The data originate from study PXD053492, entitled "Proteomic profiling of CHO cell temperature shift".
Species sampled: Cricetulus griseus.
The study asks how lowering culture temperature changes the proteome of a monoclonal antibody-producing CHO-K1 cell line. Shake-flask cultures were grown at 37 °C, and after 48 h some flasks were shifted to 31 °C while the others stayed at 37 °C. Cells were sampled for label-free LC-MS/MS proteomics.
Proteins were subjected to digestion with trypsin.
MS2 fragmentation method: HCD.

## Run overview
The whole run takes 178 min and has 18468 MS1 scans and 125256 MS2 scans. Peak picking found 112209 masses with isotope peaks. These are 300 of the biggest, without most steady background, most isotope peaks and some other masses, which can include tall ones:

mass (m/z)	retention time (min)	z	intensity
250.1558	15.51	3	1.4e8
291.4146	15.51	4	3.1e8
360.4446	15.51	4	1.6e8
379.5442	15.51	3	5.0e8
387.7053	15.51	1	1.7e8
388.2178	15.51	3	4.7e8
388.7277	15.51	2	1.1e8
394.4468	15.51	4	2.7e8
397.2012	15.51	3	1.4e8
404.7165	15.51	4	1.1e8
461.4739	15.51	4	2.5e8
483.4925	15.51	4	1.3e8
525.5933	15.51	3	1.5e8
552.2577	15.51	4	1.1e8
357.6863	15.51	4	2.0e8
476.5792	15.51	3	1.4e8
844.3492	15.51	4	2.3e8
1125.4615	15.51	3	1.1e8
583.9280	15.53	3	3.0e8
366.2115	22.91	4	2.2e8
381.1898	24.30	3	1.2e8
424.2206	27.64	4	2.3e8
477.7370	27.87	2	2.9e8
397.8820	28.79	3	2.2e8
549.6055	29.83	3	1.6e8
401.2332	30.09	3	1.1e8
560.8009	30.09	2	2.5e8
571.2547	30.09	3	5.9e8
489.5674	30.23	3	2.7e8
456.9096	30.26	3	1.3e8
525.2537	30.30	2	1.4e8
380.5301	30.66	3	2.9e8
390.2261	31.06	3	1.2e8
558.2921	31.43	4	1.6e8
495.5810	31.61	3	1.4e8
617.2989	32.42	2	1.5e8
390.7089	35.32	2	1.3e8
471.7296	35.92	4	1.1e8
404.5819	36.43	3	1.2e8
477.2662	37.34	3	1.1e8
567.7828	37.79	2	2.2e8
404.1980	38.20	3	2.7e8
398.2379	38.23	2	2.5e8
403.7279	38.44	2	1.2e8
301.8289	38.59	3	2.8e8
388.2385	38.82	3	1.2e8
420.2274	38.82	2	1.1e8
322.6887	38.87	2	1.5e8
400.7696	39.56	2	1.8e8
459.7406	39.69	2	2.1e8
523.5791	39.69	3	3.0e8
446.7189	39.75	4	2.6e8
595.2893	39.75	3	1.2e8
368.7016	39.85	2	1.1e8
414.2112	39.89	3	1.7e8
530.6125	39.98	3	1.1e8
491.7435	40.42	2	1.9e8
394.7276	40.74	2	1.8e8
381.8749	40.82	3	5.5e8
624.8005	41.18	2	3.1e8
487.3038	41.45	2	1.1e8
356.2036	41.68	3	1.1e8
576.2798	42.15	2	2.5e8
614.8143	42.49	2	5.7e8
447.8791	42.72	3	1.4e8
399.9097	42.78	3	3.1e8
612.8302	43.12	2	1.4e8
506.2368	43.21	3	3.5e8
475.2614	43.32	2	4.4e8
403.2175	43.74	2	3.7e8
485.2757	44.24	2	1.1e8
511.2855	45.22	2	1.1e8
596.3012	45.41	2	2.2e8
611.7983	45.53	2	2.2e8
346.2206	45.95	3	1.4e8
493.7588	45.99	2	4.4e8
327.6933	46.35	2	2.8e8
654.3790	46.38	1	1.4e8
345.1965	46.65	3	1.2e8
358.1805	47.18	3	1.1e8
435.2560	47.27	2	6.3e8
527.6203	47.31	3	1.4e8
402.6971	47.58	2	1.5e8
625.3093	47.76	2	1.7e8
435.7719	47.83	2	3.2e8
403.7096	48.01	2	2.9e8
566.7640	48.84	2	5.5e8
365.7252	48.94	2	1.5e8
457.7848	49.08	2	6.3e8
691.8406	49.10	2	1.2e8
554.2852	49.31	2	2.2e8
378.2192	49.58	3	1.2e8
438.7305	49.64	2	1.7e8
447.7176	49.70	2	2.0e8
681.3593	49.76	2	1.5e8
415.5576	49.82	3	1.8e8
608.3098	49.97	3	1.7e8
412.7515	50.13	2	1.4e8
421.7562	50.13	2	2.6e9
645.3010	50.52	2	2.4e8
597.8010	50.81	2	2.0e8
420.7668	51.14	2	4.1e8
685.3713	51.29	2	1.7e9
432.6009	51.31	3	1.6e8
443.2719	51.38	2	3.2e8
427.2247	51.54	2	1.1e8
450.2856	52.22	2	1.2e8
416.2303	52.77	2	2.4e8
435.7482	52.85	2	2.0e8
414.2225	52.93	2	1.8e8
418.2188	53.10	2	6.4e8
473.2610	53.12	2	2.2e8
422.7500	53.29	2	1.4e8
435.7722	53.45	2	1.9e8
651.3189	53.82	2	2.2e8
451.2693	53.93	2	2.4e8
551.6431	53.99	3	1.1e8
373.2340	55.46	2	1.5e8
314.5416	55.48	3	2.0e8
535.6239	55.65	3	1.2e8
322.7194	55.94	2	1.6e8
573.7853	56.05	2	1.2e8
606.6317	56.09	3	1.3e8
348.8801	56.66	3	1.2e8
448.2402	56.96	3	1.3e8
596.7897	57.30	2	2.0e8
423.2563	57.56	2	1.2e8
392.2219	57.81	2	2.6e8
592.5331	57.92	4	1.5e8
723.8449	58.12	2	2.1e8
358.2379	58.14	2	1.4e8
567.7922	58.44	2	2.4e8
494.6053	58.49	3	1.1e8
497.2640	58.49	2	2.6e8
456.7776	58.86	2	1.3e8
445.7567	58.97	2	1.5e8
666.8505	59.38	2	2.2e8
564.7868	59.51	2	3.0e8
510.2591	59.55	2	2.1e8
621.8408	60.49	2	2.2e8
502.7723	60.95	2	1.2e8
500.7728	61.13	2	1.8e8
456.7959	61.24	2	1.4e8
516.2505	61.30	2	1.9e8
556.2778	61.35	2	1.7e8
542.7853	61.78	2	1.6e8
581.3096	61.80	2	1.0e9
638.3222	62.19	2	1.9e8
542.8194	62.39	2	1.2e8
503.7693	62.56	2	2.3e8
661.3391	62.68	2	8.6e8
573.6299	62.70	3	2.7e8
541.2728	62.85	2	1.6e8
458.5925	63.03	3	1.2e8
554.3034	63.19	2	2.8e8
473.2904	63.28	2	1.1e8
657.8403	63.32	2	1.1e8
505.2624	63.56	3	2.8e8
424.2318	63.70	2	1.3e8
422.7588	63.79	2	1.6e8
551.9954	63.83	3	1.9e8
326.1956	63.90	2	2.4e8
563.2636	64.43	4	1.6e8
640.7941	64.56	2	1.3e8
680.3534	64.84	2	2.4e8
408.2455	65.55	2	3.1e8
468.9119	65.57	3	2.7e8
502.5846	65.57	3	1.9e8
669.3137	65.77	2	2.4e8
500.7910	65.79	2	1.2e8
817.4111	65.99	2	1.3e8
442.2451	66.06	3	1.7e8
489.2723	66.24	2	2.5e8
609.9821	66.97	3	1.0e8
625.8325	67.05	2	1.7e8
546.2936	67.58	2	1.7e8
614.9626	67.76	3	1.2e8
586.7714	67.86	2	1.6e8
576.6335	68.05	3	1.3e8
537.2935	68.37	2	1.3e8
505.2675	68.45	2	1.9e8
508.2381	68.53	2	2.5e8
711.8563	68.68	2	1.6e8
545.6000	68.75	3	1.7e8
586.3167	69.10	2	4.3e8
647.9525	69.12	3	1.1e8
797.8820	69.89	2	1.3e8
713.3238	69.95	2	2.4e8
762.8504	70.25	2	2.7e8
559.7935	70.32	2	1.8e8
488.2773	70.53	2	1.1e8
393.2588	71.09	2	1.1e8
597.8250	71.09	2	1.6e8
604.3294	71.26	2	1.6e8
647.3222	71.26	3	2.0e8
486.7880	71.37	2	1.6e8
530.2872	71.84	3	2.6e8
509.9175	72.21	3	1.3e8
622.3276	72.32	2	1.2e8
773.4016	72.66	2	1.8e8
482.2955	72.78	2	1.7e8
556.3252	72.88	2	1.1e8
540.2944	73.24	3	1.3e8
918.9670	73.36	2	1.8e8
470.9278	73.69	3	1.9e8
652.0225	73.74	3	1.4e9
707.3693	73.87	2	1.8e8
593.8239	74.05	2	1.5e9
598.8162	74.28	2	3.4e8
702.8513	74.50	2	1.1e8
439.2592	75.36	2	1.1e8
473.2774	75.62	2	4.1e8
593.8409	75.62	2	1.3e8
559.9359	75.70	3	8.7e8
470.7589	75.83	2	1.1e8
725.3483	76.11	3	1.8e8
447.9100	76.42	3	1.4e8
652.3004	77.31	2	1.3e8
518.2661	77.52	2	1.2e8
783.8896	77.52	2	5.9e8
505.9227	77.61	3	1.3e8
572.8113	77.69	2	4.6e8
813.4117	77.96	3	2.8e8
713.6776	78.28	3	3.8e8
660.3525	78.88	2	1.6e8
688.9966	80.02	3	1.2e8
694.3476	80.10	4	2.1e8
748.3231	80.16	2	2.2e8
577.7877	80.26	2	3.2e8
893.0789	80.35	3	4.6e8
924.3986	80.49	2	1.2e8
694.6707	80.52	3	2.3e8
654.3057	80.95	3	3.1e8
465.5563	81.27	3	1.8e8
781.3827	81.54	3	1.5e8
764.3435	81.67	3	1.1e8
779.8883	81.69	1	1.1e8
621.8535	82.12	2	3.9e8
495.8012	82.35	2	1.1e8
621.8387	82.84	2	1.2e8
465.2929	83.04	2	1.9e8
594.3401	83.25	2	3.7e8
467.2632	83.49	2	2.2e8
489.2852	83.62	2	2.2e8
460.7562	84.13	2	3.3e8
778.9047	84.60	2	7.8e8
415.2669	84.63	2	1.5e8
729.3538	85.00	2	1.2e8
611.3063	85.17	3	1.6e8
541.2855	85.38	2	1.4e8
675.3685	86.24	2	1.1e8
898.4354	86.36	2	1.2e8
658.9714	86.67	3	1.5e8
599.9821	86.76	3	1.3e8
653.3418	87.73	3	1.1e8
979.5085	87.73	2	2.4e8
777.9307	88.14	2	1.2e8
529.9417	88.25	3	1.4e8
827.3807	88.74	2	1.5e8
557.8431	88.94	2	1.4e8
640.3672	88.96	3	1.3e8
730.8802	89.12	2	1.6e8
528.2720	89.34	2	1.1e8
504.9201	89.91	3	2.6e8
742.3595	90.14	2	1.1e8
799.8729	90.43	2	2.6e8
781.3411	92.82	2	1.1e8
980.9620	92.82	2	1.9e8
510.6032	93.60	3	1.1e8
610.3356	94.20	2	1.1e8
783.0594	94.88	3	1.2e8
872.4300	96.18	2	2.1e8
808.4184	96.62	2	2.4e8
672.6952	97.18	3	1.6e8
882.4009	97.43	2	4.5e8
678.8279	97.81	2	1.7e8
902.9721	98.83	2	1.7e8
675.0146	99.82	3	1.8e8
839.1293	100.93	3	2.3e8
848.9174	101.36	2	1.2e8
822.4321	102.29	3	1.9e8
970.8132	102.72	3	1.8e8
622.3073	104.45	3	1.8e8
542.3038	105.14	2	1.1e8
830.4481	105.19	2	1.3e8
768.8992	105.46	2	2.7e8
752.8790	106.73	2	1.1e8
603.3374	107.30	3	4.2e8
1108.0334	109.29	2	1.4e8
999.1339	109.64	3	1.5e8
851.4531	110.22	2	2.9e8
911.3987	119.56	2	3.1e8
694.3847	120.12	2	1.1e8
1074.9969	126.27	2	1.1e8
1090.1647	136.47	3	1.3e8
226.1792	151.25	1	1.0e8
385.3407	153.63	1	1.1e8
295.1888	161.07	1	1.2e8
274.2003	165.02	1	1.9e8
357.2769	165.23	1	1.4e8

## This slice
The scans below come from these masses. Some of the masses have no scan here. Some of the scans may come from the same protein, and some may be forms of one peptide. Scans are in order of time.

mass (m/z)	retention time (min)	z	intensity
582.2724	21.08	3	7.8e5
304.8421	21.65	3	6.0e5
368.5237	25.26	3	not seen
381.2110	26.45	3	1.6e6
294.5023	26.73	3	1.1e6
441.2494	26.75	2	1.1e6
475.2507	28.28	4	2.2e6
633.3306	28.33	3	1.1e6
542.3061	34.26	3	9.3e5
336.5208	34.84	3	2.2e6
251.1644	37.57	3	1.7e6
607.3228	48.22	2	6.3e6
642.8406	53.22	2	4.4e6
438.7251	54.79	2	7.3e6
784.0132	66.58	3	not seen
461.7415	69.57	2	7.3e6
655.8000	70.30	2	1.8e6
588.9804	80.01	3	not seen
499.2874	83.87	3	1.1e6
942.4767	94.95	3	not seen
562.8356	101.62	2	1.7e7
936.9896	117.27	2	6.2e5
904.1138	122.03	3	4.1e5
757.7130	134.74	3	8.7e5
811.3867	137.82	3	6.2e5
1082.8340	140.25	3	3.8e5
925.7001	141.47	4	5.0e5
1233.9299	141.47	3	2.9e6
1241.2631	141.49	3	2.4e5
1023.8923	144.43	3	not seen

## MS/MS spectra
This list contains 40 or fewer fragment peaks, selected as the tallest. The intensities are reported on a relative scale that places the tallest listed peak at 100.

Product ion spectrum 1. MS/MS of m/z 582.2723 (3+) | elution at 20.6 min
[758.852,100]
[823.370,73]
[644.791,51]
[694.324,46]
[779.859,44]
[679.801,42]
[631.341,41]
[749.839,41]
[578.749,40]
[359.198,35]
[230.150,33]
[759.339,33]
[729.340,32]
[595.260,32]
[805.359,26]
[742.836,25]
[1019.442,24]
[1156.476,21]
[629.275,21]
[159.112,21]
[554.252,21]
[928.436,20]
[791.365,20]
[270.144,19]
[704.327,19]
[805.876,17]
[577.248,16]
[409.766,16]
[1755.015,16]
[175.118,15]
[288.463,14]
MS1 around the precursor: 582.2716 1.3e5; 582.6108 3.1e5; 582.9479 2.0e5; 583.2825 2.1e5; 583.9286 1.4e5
Best hit: VSTVTTHSNNSEEPSR [99%]
Source protein: Clusterin (Clu, G3HNJ3)
Peak annotations: 175.118: y1, 359.198: y3, 704.327: y6, 1019.442: y9, 1156.476: y10, 578.749: y10(2+), 629.275: y11(2+), 679.801: y12(2+), 729.340: y13(2+), 779.859: y14(2+), 823.370: y15(2+), 270.144: b3-H2O, 159.112: a2

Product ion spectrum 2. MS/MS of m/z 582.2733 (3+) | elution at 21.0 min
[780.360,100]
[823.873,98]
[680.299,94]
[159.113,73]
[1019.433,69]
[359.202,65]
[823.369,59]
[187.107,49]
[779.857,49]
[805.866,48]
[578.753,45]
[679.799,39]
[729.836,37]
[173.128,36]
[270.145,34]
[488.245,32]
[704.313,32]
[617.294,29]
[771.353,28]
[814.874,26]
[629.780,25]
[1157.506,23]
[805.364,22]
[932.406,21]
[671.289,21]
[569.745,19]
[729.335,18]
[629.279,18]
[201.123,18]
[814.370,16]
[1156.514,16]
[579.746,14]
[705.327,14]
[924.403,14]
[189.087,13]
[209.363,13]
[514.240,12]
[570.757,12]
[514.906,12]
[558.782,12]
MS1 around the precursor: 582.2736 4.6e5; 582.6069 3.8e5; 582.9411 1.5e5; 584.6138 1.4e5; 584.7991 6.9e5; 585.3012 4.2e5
Same precursor as scan 1 and at about the same time. The peaks in common include that scan's y3, y6, y9, y10(2+), y12(2+), y13(2+), y14(2+) and y15(2+).
Best hit: VSTVTTHSNNSEEPSR [99%]
Source protein: Clusterin (Clu, G3HNJ3)
Peak annotations: 359.202: y3, 488.245: y4, 617.294: y5, 704.313: y6, 932.406: y8, 1019.433: y9, 1156.514: y10, 578.753: y10(2+), 679.799: y12(2+), 729.335: y13(2+), 779.857: y14(2+), 823.369: y15(2+), 187.107: b2, 629.279: b12(2+), 569.745: y10-H2O(2+), 671.289: y12-NH3(2+), 771.353: y14-NH3(2+), 814.370: y15-H2O(2+), 814.874: y15-NH3(2+), 270.145: b3-H2O, 159.113: a2, 173.128: internal TV-CO, 189.087: internal ST, 201.123: internal TV, 629.780: b12(2+) isotope, 823.873: y15(2+) isotope

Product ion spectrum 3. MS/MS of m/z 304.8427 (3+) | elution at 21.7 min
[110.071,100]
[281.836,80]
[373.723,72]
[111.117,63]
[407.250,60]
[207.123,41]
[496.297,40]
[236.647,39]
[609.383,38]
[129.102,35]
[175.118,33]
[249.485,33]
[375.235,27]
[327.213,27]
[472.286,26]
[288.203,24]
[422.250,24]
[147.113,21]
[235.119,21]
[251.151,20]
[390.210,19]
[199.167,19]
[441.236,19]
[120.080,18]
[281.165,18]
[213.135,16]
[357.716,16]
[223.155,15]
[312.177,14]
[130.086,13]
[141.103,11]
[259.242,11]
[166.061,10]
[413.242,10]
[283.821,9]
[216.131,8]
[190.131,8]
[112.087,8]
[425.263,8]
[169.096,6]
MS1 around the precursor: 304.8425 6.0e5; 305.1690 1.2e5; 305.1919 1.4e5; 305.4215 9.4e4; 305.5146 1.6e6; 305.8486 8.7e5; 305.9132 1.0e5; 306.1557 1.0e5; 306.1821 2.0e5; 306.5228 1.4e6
Best hit: RFHPSLR [98%]
Source protein: Nucleolar protein 1 (Nop2, G3GUM9)
Peak annotations: 175.118: y1, 288.203: y2, 375.235: y3, 472.286: y4, 236.647: y4(2+), 441.236: b3, 413.242: a3, 110.071: immonium H, 112.087: immonium R-NH3, 120.080: immonium F

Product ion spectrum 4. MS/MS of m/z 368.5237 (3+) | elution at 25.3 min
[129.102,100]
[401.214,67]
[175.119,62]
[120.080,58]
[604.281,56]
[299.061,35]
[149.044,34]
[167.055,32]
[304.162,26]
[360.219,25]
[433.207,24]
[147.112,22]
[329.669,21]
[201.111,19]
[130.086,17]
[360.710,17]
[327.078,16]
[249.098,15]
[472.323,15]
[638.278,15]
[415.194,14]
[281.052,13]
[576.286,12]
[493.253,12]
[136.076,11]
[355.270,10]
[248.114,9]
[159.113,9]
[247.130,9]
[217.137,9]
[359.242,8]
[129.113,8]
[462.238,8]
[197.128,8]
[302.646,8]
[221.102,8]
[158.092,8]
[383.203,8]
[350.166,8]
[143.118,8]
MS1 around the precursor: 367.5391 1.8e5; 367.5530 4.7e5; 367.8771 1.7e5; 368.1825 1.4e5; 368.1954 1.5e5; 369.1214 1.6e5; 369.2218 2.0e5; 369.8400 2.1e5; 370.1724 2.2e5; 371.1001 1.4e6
Best hit: FRDGQVPER [99%]
Source protein: DALR anticodon-binding domain-containing protein 3 isoform X1 (Dalrd3, A0A9J7H026)
Peak annotations: 175.119: y1, 304.162: y2, 401.214: y3, 201.111: y3(2+), 604.281: b5, 302.646: b5(2+), 158.092: y1-NH3, 383.203: y3-H2O, 576.286: a5, 120.080: immonium F, 129.113: immonium R

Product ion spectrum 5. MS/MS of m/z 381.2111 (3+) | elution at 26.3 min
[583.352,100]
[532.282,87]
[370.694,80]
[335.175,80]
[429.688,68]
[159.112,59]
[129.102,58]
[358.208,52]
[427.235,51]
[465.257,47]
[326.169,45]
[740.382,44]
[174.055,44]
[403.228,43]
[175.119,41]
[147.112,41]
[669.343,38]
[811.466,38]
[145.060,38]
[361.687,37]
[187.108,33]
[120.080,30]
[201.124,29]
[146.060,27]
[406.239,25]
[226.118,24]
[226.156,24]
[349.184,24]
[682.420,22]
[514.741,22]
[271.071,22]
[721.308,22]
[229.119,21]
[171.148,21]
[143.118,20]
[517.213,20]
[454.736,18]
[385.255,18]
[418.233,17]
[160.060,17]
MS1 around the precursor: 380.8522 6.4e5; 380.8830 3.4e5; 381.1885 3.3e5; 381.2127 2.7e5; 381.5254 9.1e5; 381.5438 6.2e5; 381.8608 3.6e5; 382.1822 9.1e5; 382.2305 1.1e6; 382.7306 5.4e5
Best hit: SGSVEVPKPNK [99%]
Source protein: Nucleolar protein 1 (Nop2, G3GUM9)
Peak annotations: 147.112: y1, 358.208: y3, 583.352: y5, 682.420: y6, 811.466: y7, 406.239: y7(2+), 145.060: b2, 129.102: y1-H2O, 326.169: internal EVP

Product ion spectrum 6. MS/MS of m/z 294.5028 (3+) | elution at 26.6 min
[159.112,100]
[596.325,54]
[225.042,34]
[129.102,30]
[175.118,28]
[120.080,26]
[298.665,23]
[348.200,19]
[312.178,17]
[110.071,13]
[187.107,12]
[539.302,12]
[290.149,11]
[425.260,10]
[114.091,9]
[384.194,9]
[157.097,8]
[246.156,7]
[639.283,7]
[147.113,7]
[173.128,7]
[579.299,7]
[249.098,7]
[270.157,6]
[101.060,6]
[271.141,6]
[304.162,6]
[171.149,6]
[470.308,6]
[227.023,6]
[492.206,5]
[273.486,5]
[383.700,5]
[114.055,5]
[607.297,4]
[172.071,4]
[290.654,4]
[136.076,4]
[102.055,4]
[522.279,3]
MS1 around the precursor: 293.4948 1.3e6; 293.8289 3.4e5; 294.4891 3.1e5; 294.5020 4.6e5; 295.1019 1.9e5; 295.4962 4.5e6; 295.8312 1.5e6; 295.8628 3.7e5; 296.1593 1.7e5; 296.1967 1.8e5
Best hit: SVVGNLHR [99%]
Source protein: Nucleolar protein 1 (Nop2, G3GUM9)
Peak annotations: 175.118: y1, 312.178: y2, 425.260: y3, 539.302: y4, 270.157: y4(2+), 596.325: y5, 298.665: y5(2+), 348.200: y6(2+), 187.107: b2, 522.279: y4-NH3, 579.299: y5-NH3, 290.149: y5-NH3(2+), 159.112: a2, 129.102: internal VG-CO, 157.097: internal VG, 172.071: internal GN, 271.141: internal VGN, 110.071: immonium H

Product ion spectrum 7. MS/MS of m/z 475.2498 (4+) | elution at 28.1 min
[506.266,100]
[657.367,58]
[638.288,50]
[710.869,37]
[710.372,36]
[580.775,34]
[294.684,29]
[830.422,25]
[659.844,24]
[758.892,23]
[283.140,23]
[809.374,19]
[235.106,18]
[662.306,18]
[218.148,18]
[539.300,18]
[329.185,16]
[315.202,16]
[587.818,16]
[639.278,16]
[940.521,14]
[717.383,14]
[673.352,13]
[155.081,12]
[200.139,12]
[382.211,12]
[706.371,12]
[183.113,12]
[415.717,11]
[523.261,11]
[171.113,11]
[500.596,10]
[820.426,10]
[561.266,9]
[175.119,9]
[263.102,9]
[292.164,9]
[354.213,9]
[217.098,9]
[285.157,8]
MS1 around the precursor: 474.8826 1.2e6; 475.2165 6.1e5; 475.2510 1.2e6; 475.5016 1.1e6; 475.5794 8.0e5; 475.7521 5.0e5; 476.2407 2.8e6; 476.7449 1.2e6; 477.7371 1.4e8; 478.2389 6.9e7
Best hit: GPQVPTGSPHGSTRPPPTK [90%]
Source protein: Nucleolar protein 1 (Nop2, G3GUM9)
Peak annotations: 940.521: y9, 539.300: y10(2+), 587.818: y11(2+), 659.844: y13(2+), 710.372: y14(2+), 758.892: y15(2+), 506.266: y15(3+), 155.081: b2, 283.140: b3, 382.211: b4, 354.213: a4, 292.164: internal PPP, 710.869: y14(2+) isotope

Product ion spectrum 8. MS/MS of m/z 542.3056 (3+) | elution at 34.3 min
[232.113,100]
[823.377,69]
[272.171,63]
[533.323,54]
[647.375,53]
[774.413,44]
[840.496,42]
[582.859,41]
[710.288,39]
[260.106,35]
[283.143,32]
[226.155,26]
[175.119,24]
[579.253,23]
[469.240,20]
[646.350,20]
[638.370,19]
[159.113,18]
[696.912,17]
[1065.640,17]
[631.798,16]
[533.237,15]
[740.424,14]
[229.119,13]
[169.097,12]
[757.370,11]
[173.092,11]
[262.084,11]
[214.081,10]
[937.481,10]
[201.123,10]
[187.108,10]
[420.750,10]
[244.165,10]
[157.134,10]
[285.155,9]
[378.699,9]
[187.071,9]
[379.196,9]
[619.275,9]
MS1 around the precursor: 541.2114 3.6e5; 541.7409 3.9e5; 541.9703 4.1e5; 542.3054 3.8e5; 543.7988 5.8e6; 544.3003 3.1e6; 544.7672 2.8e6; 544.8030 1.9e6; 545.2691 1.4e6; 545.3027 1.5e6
Best hit: SGSVEVPKPNKSPGIK selected as M+1 [90%]
Source protein: Nucleolar protein 1 (Nop2, G3GUM9)
Peak annotations: 159.113: y3(2+), 840.496: y8, 420.750: y8(2+), 1065.640: y10, 533.323: y10(2+), 582.859: y11(2+), 647.375: y12(2+), 696.912: y13(2+), 740.424: y14(2+), 638.370: y12-H2O(2+), 214.081: b3-H2O

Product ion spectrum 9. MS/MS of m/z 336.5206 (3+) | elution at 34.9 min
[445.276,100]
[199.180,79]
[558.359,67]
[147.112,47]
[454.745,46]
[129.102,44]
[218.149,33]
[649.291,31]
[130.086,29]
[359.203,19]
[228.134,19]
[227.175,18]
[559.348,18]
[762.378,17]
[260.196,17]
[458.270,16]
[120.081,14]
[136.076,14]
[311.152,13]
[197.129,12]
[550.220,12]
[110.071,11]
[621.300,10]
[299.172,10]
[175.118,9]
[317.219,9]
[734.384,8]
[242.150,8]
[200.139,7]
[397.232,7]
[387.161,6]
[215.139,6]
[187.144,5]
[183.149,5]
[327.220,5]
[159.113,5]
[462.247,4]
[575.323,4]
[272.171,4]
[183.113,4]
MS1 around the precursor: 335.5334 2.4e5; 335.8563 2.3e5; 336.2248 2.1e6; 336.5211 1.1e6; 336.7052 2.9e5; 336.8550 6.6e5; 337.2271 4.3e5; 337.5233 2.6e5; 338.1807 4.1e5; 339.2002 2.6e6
Best hit: VDRDYVLK [99%]
Source protein: Protein HTATIP2 (H671_3g10108, A0A061IB05)
Peak annotations: 147.112: y1, 260.196: y2, 397.232: y6(2+), 454.745: y7(2+), 649.291: b5, 129.102: y1-H2O, 130.086: y1-NH3, 621.300: a5, 387.161: internal DRD, 136.076: immonium Y

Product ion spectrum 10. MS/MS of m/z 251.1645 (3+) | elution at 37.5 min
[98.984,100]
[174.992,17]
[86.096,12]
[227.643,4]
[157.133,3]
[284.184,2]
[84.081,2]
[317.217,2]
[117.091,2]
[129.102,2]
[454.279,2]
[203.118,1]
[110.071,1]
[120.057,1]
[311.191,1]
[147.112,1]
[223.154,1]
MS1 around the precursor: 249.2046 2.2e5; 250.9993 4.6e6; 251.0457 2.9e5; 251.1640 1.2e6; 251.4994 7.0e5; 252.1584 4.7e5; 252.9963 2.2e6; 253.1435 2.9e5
Best hit: AILHLGK [99%]
Source protein: Protein HTATIP2 (H671_3g10108, A0A061IB05)
Peak annotations: 147.112: y1, 317.217: y3, 454.279: y4, 227.643: y4(2+), 284.184: y5(2+), 129.102: y1-H2O, 157.133: a2, 84.081: immonium K-NH3, 86.096: immonium L/I, 110.071: immonium H

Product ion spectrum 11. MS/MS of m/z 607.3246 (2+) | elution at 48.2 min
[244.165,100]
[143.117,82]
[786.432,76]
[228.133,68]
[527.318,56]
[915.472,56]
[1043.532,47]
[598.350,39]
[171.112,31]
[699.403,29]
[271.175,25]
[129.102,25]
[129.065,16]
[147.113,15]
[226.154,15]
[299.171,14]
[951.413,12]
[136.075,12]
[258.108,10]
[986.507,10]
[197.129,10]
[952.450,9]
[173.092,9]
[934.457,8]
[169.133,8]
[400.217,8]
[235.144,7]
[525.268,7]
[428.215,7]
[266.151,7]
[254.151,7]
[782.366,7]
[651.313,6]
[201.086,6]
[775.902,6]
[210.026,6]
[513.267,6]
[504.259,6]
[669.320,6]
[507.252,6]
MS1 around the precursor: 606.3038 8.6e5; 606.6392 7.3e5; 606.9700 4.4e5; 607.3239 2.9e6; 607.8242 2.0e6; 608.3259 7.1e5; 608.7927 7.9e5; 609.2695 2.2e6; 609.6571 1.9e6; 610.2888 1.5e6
Best hit: GLGAESTAPSVPK [99%]
Source protein: Nucleolar protein 1 (Nop2, G3GUM9)
Peak annotations: 147.113: y1, 244.165: y2, 527.318: y5, 598.350: y6, 699.403: y7, 786.432: y8, 915.472: y9, 986.507: y10, 1043.532: y11, 171.112: b2, 228.133: b3, 299.171: b4, 428.215: b5, 129.102: y1-H2O, 226.154: y2-H2O, 513.267: y11-H2O(2+), 669.320: b8-H2O, 143.117: a2, 271.175: a4, 400.217: a5, 129.065: internal GA, 169.133: internal VP-CO, 173.092: internal TA, 197.129: internal VP, 201.086: internal AE, 258.108: internal GAE

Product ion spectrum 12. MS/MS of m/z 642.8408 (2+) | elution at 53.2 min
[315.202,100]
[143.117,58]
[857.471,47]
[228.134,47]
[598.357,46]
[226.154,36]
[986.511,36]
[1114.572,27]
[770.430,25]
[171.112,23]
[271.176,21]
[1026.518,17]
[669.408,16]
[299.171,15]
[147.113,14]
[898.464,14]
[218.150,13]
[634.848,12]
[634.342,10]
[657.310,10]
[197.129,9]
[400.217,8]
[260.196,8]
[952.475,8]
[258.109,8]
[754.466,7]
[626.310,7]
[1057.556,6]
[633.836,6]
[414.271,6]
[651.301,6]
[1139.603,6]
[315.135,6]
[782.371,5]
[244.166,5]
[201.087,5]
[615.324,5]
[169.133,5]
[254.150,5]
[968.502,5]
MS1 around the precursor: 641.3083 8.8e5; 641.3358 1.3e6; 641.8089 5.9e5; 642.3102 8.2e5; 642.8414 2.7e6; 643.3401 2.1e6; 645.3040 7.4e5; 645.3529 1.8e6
Relative to scan 11, the neutral mass is about 71.03 Da heavier. Shared peaks include scan 11's b2, b3 and b4. Shifted by that mass: that scan's y1 to 218.150 (y2 here), y2 to 315.202 (y3 here), y5 to 598.357 (y6 here), y8 to 857.471 (y9 here), y9 to 986.511 (y10 here).
Best hit: GLGAESTAPSVPKA [99%]
Source protein: Nucleolar protein 1 (Nop2, G3GUM9)
Peak annotations: 218.150: y2, 315.202: y3, 414.271: y4, 598.357: y6, 857.471: y9, 986.511: y10, 1057.556: y11, 1114.572: y12, 171.112: b2, 228.134: b3, 299.171: b4, 968.502: y10-H2O, 952.475: b11-H2O, 143.117: a2, 271.176: a4, 633.836: precursor-H2O(2+), 169.133: internal VP-CO, 197.129: internal VP, 201.087: internal AE, 226.154: internal PK, 258.109: internal GAE

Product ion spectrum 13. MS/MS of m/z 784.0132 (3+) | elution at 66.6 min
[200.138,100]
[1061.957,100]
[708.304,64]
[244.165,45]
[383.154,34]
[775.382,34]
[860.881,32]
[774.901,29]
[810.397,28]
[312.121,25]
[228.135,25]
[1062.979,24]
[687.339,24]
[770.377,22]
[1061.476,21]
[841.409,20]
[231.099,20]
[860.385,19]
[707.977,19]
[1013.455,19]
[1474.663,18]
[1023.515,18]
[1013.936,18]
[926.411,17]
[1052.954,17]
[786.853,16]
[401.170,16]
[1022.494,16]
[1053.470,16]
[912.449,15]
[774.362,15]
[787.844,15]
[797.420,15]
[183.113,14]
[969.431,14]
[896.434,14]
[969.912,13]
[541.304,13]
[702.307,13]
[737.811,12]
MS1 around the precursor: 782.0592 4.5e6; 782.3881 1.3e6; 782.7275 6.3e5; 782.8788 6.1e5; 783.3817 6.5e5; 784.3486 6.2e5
Best hit: (+42.01)-AESAESGGPPGAQDAAAADGGPAEPK [90%]
Source protein: Ubiquilin 1 (Ubqln1, A0A8C2LS57)
Peak annotations: 244.165: y2, 541.304: y5, 770.377: y8, 841.409: y9, 912.449: y10, 810.397: y18(2+), 401.170: b4, 1053.470: b12, 312.121: b3-H2O, 383.154: b4-H2O

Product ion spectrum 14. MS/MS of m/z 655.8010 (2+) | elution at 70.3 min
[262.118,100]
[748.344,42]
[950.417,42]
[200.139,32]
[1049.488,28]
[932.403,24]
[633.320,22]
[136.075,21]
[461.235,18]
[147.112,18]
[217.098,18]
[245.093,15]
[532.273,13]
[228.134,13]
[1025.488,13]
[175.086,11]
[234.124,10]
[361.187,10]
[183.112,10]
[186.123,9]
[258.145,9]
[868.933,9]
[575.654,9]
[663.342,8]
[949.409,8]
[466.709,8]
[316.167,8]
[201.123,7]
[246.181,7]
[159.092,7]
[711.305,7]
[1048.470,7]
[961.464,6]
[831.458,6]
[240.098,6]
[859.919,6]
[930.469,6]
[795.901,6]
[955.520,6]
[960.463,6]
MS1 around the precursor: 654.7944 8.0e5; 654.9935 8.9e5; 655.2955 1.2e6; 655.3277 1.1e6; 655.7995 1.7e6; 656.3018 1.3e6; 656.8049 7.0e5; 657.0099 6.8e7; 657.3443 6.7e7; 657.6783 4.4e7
Best hit: FNVW(+15.99)DTAGQEK [90%]
Source protein: GTP-binding nuclear protein Ran (Ran, A0A8C2MF66)
Peak annotations: 147.112: y1, 461.235: y4, 532.273: y5, 633.320: y6, 748.344: y7, 950.417: y8, 1049.488: y9, 262.118: b2, 361.187: b3, 258.145: y2-H2O, 932.403: y8-H2O, 466.709: y8-H2O(2+), 245.093: b2-NH3, 234.124: a2, 159.092: immonium W

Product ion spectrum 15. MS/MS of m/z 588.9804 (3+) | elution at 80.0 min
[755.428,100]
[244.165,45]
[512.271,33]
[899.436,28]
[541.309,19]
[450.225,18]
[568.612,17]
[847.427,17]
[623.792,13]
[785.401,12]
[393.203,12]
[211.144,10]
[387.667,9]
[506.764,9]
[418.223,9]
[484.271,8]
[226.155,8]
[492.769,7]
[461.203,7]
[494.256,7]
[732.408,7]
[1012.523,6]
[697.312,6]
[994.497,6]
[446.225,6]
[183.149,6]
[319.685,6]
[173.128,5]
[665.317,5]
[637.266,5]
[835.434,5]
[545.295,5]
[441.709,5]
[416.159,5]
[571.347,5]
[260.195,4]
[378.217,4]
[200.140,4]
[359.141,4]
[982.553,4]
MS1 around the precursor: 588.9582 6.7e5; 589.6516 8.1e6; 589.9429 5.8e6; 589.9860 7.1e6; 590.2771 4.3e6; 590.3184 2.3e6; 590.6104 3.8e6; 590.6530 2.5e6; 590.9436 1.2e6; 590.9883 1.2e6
Best hit: none found

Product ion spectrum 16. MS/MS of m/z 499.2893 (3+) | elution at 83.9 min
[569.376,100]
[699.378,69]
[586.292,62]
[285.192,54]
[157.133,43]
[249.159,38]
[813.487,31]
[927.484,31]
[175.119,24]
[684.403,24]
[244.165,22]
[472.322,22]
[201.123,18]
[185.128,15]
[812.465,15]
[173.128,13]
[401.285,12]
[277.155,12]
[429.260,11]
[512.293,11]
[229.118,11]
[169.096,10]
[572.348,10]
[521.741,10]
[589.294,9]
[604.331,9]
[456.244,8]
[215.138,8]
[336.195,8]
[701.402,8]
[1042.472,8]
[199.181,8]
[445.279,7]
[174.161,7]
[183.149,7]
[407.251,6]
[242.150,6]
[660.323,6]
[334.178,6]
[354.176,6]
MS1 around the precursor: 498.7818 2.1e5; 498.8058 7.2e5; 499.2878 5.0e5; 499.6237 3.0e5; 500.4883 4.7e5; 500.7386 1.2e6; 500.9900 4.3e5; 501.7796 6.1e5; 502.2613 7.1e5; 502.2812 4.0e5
Best hit: TNRVDILDPALLR [99%]
Source protein: Proteasome (prosome, macropain) 26S subunit, ATPase 3 (Psmc3, A0A8C2QDK8)
Peak annotations: 175.119: y1, 401.285: y3, 472.322: y4, 569.376: y5, 285.192: y5(2+), 684.403: y6, 586.292: b5, 699.378: b6, 812.465: b7, 927.484: b8, 157.133: internal AL-CO, 169.096: internal PA, 185.128: internal AL, 201.123: internal DI-CO, 229.118: internal DI

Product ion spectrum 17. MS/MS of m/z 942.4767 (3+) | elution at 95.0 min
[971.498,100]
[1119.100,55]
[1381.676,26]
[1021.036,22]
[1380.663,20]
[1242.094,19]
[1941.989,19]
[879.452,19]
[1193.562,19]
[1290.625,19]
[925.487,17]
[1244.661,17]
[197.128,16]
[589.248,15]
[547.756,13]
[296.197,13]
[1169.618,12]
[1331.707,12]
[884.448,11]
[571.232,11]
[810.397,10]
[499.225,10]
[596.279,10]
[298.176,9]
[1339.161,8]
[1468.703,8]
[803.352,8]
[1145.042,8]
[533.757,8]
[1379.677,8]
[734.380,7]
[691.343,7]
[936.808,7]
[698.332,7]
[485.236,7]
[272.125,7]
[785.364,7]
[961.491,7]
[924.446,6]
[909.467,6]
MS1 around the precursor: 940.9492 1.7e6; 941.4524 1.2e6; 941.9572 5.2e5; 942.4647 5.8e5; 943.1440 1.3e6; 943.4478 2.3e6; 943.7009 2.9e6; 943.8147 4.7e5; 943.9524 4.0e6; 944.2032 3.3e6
Best hit: GVDSETPVVPSPSEISPGLKDC(+57.02)GLSLGK [90%]
Source protein: Nucleolar protein 1 (Nop2, G3GUM9)
Peak annotations: 734.380: y7, 1244.661: y12, 1331.707: y13, 879.452: y17(2+), 1941.989: y19, 971.498: y19(2+), 1021.036: y20(2+), 1119.100: y22(2+), 1169.618: y23(2+), 272.125: b3, 589.248: b6, 785.364: b8, 884.448: b9, 1381.676: b14, 571.232: b6-H2O, 936.808: precursor-NH3(3+), 197.128: internal PV, 296.197: internal PVV, 298.176: internal TPV

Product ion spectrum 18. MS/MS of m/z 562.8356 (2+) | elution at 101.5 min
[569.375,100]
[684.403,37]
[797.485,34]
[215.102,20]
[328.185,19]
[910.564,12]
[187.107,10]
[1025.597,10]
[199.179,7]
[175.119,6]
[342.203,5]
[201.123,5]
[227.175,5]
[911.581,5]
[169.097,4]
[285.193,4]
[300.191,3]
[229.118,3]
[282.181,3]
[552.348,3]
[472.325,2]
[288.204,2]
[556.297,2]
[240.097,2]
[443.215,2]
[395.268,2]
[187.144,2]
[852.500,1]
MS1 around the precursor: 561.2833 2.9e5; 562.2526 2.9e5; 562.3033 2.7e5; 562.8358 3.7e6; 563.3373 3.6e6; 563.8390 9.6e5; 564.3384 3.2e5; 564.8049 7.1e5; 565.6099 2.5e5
Against scan 16, the neutral mass is about 371.19 Da lighter. Shared peaks include scan 16's y1, y4, y5, y5(2+) and y6. Shifted by that mass: scan 16's b5 to 215.102 (b2 here), b6 to 328.185 (b3 here), b8 to 556.297 (b5 here).
Best hit: VDILDPALLR [99%]
Source protein: Proteasome (prosome, macropain) 26S subunit, ATPase 3 (Psmc3, A0A8C2QDK8)
Peak annotations: 175.119: y1, 288.204: y2, 472.325: y4, 569.375: y5, 285.193: y5(2+), 684.403: y6, 797.485: y7, 910.564: y8, 1025.597: y9, 215.102: b2, 328.185: b3, 556.297: b5, 552.348: y5-NH3, 187.107: a2, 300.191: a3, 169.097: internal PA, 199.179: internal IL-CO, 201.123: internal DI-CO, 227.175: internal IL, 229.118: internal DI, 282.181: internal PAL, 342.203: internal DIL

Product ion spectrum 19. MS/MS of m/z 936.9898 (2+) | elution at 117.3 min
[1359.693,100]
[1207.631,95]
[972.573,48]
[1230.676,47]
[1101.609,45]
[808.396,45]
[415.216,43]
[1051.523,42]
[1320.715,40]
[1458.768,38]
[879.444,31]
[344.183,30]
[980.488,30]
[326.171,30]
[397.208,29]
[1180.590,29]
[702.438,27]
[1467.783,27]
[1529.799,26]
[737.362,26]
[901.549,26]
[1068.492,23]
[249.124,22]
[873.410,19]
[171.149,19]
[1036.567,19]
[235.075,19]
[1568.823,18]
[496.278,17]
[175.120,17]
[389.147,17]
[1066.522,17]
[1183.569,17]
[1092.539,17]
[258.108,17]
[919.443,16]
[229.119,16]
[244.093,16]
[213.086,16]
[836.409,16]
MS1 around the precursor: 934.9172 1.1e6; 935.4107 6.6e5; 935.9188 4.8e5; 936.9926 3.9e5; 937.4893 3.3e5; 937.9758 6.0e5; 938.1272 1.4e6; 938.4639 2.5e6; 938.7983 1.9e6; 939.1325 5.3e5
Best hit: ETLAVEEEAAQSLLELK [99%]
Source protein: Kinetochore protein Spc24 (Spc24, A0A9J7JNN2)
Peak annotations: 702.438: y6, 901.549: y8, 972.573: y9, 1101.609: y10, 1230.676: y11, 1359.693: y12, 1458.768: y13, 1529.799: y14, 344.183: b3, 415.216: b4, 213.086: b2-H2O, 326.171: b3-H2O, 397.208: b4-H2O, 496.278: b5-H2O, 229.119: internal VE

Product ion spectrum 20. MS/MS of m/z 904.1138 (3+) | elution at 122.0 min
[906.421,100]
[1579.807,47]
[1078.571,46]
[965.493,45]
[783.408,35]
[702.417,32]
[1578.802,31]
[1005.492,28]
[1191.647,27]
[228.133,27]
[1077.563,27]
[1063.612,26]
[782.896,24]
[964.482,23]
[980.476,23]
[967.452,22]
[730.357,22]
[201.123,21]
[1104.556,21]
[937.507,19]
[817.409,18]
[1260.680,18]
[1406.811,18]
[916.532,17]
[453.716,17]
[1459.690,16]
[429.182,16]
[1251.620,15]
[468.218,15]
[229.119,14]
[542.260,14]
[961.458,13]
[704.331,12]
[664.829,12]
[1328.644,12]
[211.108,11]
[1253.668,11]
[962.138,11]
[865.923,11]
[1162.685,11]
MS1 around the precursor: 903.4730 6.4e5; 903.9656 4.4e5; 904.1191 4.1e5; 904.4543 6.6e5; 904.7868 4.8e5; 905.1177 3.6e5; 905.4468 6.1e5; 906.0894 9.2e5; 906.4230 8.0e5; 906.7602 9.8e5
Best hit: DIMSIYKEPPPGMFVVPDTVDMTK [90%]
Source protein: Ubiquitin-conjugating enzyme E2 Z (Ube2z, A0A9J7JX17)
Peak annotations: 906.421: y8, 453.716: y8(2+), 1005.492: y9, 1104.556: y10, 1251.620: y11, 817.409: y15(2+), 865.923: y16(2+), 229.119: b2, 980.476: b8, 1328.644: b12, 664.829: b12(2+), 1459.690: b13, 730.357: b13(2+), 211.108: b2-H2O, 429.182: b4-H2O, 542.260: b5-H2O, 201.123: a2

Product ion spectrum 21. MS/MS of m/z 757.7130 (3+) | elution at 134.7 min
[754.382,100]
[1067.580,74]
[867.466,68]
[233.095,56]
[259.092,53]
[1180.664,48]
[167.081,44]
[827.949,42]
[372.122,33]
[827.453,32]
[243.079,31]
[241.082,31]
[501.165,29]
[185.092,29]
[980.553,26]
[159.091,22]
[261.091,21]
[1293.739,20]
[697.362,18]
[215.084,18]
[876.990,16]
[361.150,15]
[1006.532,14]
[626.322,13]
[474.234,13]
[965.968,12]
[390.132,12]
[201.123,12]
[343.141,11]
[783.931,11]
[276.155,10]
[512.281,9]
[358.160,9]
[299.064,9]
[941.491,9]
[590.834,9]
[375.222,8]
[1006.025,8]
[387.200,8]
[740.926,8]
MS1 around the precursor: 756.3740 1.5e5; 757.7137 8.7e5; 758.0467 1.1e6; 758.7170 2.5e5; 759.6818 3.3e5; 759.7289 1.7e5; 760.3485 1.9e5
Best hit: EMEEVSSWLLSLLGANHVEK [99%]
Source protein: Kinetochore protein Spc24 (Spc24, A0A9J7JNN2)
Peak annotations: 276.155: y2, 375.222: y3, 512.281: y4, 626.322: y5, 697.362: y6, 754.382: y7, 867.466: y8, 980.553: y9, 1067.580: y10, 1180.664: y11, 590.834: y11(2+), 1293.739: y12, 783.931: y14(2+), 827.453: y15(2+), 876.990: y16(2+), 941.491: y17(2+), 1006.025: y18(2+), 261.091: b2, 390.132: b3, 243.079: b2-H2O, 372.122: b3-H2O, 501.165: b4-H2O, 233.095: a2, 201.123: internal LS, 241.082: internal EE-H2O, 259.092: internal EE, 343.141: internal SSW-H2O, 358.160: internal EEV, 361.150: internal SSW, 387.200: internal SWL, 474.234: internal SSWL, 159.091: immonium W, 827.949: y15(2+) isotope, 1006.532: y18(2+) isotope

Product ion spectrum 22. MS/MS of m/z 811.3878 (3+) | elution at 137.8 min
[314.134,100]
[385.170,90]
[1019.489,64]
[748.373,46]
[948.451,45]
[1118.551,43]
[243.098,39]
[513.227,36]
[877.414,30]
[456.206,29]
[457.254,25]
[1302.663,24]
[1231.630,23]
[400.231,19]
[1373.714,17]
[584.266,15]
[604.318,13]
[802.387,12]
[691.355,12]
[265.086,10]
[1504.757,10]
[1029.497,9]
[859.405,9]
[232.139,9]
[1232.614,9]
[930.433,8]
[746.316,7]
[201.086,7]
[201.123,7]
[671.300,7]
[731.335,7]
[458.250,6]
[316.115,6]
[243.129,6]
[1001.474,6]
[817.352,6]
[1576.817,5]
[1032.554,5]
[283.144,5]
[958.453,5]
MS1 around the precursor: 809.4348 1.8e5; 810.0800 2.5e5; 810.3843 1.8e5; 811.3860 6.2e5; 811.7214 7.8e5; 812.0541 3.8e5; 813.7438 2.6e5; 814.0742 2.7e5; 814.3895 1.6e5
Best hit: (+42.01)-AEAAAGASGEAMAALVAAEGSFGPAGR [99%]
Source protein: Selenide, water dikinase 2 (Sephs2, A0A9J7CHC2)
Peak annotations: 232.139: y2, 400.231: y4, 457.254: y5, 604.318: y6, 691.355: y7, 748.373: y8, 877.414: y9, 948.451: y10, 1019.489: y11, 1118.551: y12, 1231.630: y13, 1302.663: y14, 1373.714: y15, 1504.757: y16, 243.098: b2, 314.134: b3, 385.170: b4, 456.206: b5, 513.227: b6, 584.266: b7, 671.300: b8, 731.335: y8-NH3, 859.405: y9-H2O, 930.433: y10-H2O, 1001.474: y11-H2O, 201.086: internal EA

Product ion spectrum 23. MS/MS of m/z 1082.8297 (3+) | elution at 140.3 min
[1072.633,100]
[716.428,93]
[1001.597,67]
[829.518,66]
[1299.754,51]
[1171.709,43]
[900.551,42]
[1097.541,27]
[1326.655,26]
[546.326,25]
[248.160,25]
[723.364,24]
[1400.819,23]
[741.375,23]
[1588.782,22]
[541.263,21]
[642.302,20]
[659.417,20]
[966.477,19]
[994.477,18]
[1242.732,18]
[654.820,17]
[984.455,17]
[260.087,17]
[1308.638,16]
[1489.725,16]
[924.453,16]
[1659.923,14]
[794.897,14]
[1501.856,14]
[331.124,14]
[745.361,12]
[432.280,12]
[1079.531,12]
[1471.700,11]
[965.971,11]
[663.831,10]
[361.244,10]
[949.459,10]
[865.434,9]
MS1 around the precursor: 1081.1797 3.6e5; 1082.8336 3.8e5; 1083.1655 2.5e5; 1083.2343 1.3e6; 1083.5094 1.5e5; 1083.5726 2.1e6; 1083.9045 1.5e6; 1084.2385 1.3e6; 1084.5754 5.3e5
Best hit: no confident match
Seems to contain ions of: SGDAPLTVNELGTAYVSATTGAVATALGLNALTK [z=3] - 248.160: y2, 260.087: b3, 331.124: b4, 361.244: y3, 432.280: y4, 541.263: b6, 546.326: y5, 716.428: y7, 741.375: b8, 829.518: y8, 900.551: y9, 1001.597: y10, 1072.633: y11, 1097.541: b11, 1171.709: y12, 1326.655: b14, 1400.819: y15, 1489.725: b15, 1501.856: y16, 1588.782: b16, 1659.923: y18

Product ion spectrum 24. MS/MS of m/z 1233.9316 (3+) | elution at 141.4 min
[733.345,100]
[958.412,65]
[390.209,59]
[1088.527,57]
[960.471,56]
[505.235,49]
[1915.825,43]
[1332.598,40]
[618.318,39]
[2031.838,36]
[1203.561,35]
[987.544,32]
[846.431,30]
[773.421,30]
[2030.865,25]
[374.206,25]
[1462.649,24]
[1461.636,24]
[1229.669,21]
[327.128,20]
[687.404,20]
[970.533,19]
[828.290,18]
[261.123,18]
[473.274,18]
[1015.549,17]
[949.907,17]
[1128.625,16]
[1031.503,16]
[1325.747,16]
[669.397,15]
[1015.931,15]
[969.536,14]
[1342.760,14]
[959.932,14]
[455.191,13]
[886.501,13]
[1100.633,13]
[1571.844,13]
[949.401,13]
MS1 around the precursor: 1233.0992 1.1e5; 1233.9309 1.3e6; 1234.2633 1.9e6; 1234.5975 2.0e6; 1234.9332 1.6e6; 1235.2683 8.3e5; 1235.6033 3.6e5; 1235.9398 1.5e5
Best hit: TLPYLVSNVIELLDVDPNDQEEDGANIDLDSQR [99%]
Source protein: Proteasome (prosome, macropain) 26S subunit, ATPase 3 (Psmc3, A0A8C2QDK8)
Peak annotations: 390.209: y3, 505.235: y4, 618.318: y5, 733.345: y6, 846.431: y7, 960.471: y8, 1031.503: y9, 1088.527: y10, 1203.561: y11, 1332.598: y12, 1461.636: y13, 1915.825: y17, 958.412: y17(2+), 2030.865: y18, 1015.931: y18(2+), 687.404: b6, 987.544: b9, 1100.633: b10, 1229.669: b11, 1342.760: b12, 949.401: y17-H2O(2+), 949.907: y17-NH3(2+), 669.397: b6-H2O, 969.536: b9-H2O, 970.533: b9-NH3, 1325.747: b12-NH3, 261.123: internal PY, 327.128: internal DPN, 374.206: internal LPY, 473.274: internal PYLV, 1462.649: y13 isotope

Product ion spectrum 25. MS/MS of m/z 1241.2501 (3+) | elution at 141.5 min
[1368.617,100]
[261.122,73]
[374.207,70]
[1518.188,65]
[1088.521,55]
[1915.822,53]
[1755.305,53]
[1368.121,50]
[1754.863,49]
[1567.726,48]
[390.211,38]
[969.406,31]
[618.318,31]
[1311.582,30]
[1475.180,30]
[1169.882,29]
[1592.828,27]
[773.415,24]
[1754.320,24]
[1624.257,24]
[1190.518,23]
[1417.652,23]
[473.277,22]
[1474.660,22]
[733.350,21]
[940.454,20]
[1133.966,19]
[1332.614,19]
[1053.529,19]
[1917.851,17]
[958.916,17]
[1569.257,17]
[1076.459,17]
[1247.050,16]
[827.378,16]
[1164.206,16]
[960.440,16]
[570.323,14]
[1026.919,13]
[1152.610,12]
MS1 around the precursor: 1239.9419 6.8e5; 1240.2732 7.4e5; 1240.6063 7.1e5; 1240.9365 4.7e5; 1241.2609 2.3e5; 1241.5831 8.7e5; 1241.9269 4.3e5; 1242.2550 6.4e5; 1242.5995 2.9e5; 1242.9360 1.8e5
Relative to scan 24, the neutral mass is about 21.96 Da heavier. Recurring here: scan 24's y3, y5, y6, y10, y12 and y17. Shifted by that mass, divided by the ion's charge: scan 24's y18(2+) to 1026.919.
Best hit: TLPYLVSNVIELLDVDPNDQEEDGANIDLDSQR + a sodium ion in place of a proton (+21.982 Da) (site open) [90%]
Source protein: Proteasome (prosome, macropain) 26S subunit, ATPase 3 (Psmc3, A0A8C2QDK8)
Peak annotations: 390.211: y3, 618.318: y5, 733.350: y6, 1088.521: y10, 1332.614: y12, 1915.822: y17, 1026.919: y18(2+), 1076.459: y19(2+), 1133.966: y20(2+), 1190.518: y21(2+), 1247.050: y22(2+), 1311.582: y23(2+), 1368.121: y24(2+), 1417.652: y25(2+), 1474.660: y26(2+), 1518.188: y27(2+), 1567.726: y28(2+), 1624.257: y29(2+), 1754.320: y31(2+), 1169.882: y31(3+), 570.323: b5-H2O, 261.122: internal PY, 374.207: internal LPY, 473.277: internal PYLV, 1368.617: y24(2+) isotope

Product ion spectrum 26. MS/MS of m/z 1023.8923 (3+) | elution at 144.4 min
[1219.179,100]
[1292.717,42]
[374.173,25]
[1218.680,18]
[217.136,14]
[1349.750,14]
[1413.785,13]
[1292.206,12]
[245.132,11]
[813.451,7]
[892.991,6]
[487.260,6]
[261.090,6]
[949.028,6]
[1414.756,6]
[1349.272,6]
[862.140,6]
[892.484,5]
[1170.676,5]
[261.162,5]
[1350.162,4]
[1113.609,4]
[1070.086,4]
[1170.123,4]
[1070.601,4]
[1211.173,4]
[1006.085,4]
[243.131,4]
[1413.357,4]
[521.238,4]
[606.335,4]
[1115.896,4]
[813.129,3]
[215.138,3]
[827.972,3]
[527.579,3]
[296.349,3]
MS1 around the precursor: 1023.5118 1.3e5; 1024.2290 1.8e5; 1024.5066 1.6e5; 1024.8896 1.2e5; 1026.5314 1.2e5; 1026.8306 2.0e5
Best hit: LMEIFPLSELIEFLEANEVPRPITLR [90%]
Source protein: Nucleolar protein 1 (Nop2, G3GUM9)
Peak annotations: 827.972: y14(2+), 892.484: y15(2+), 949.028: y16(2+), 1070.086: y18(2+), 1113.609: y19(2+), 1218.680: y21(2+), 1292.206: y22(2+), 245.132: b2, 374.173: b3, 487.260: b4, 217.136: a2, 521.238: internal MEIF, 892.991: y15(2+) isotope

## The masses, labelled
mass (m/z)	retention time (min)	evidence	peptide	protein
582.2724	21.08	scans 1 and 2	VSTVTTHSNNSEEPSR	Clu
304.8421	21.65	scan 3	RFHPSLR	Nop2
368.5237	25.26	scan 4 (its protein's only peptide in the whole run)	FRDGQVPER	Dalrd3 (rests on one peptide)
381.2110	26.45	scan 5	SGSVEVPKPNK	Nop2
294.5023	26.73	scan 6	SVVGNLHR	Nop2
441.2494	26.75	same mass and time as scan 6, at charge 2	SVVGNLHR	Nop2
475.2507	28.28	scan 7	GPQVPTGSPHGSTRPPPTK	Nop2
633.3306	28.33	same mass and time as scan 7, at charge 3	GPQVPTGSPHGSTRPPPTK	Nop2
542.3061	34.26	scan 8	SGSVEVPKPNKSPGIK selected as M+1	Nop2
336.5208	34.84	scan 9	VDRDYVLK	Protein HTATIP2 (A0A061IB05)
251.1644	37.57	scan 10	AILHLGK	Protein HTATIP2 (A0A061IB05)
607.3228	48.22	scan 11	GLGAESTAPSVPK	Nop2
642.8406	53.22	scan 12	GLGAESTAPSVPKA	Nop2
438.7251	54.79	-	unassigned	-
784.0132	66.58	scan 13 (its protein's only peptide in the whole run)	(+42.01)-AESAESGGPPGAQDAAAADGGPAEPK	Ubqln1 (rests on one peptide)
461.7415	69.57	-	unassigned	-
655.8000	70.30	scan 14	FNVW(+15.99)DTAGQEK	Ran
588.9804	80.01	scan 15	unassigned	-
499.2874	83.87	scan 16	TNRVDILDPALLR	Psmc3
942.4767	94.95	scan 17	GVDSETPVVPSPSEISPGLKDC(+57.02)GLSLGK	Nop2
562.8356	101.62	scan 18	VDILDPALLR	Psmc3
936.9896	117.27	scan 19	ETLAVEEEAAQSLLELK	Spc24
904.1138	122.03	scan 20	DIMSIYKEPPPGMFVVPDTVDMTK	Ube2z
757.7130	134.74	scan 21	EMEEVSSWLLSLLGANHVEK	Spc24
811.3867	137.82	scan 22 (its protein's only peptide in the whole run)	(+42.01)-AEAAAGASGEAMAALVAAEGSFGPAGR	Sephs2 (rests on one peptide)
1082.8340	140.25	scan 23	unassigned	-
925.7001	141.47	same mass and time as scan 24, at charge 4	TLPYLVSNVIELLDVDPNDQEEDGANIDLDSQR	Psmc3
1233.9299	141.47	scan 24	TLPYLVSNVIELLDVDPNDQEEDGANIDLDSQR	Psmc3
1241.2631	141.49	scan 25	TLPYLVSNVIELLDVDPNDQEEDGANIDLDSQR with a sodium ion in place of a proton (+21.982 Da); the site is not settled	Psmc3
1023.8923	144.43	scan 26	LMEIFPLSELIEFLEANEVPRPITLR	Nop2

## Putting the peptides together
- Scans 3, 5, 6, 7, 8, 11, 12, 17 and 26: 9 peptides of Nucleolar protein 1 (Nop2, G3GUM9). These scans cover residues 57-72, 270-295, 406-413, 540-546, 638-651, 703-730 and 760-778 of its 790 residues.
- Scans 9 and 10: 2 peptides of Protein HTATIP2 (H671_3g10108, A0A061IB05). These scans cover residues 140-147 and 262-268 of its 476 residues.
- Scans 16, 18, 24 and 25: 3 peptides of Proteasome (prosome, macropain) 26S subunit, ATPase 3 (Psmc3, A0A8C2QDK8). These scans cover residues 88-120 and 335-347 of its 447 residues.
- Scans 19 and 21: 2 peptides of Kinetochore protein Spc24 (Spc24, A0A9J7JNN2). These scans cover residues 10-29 and 58-74 of its 201 residues.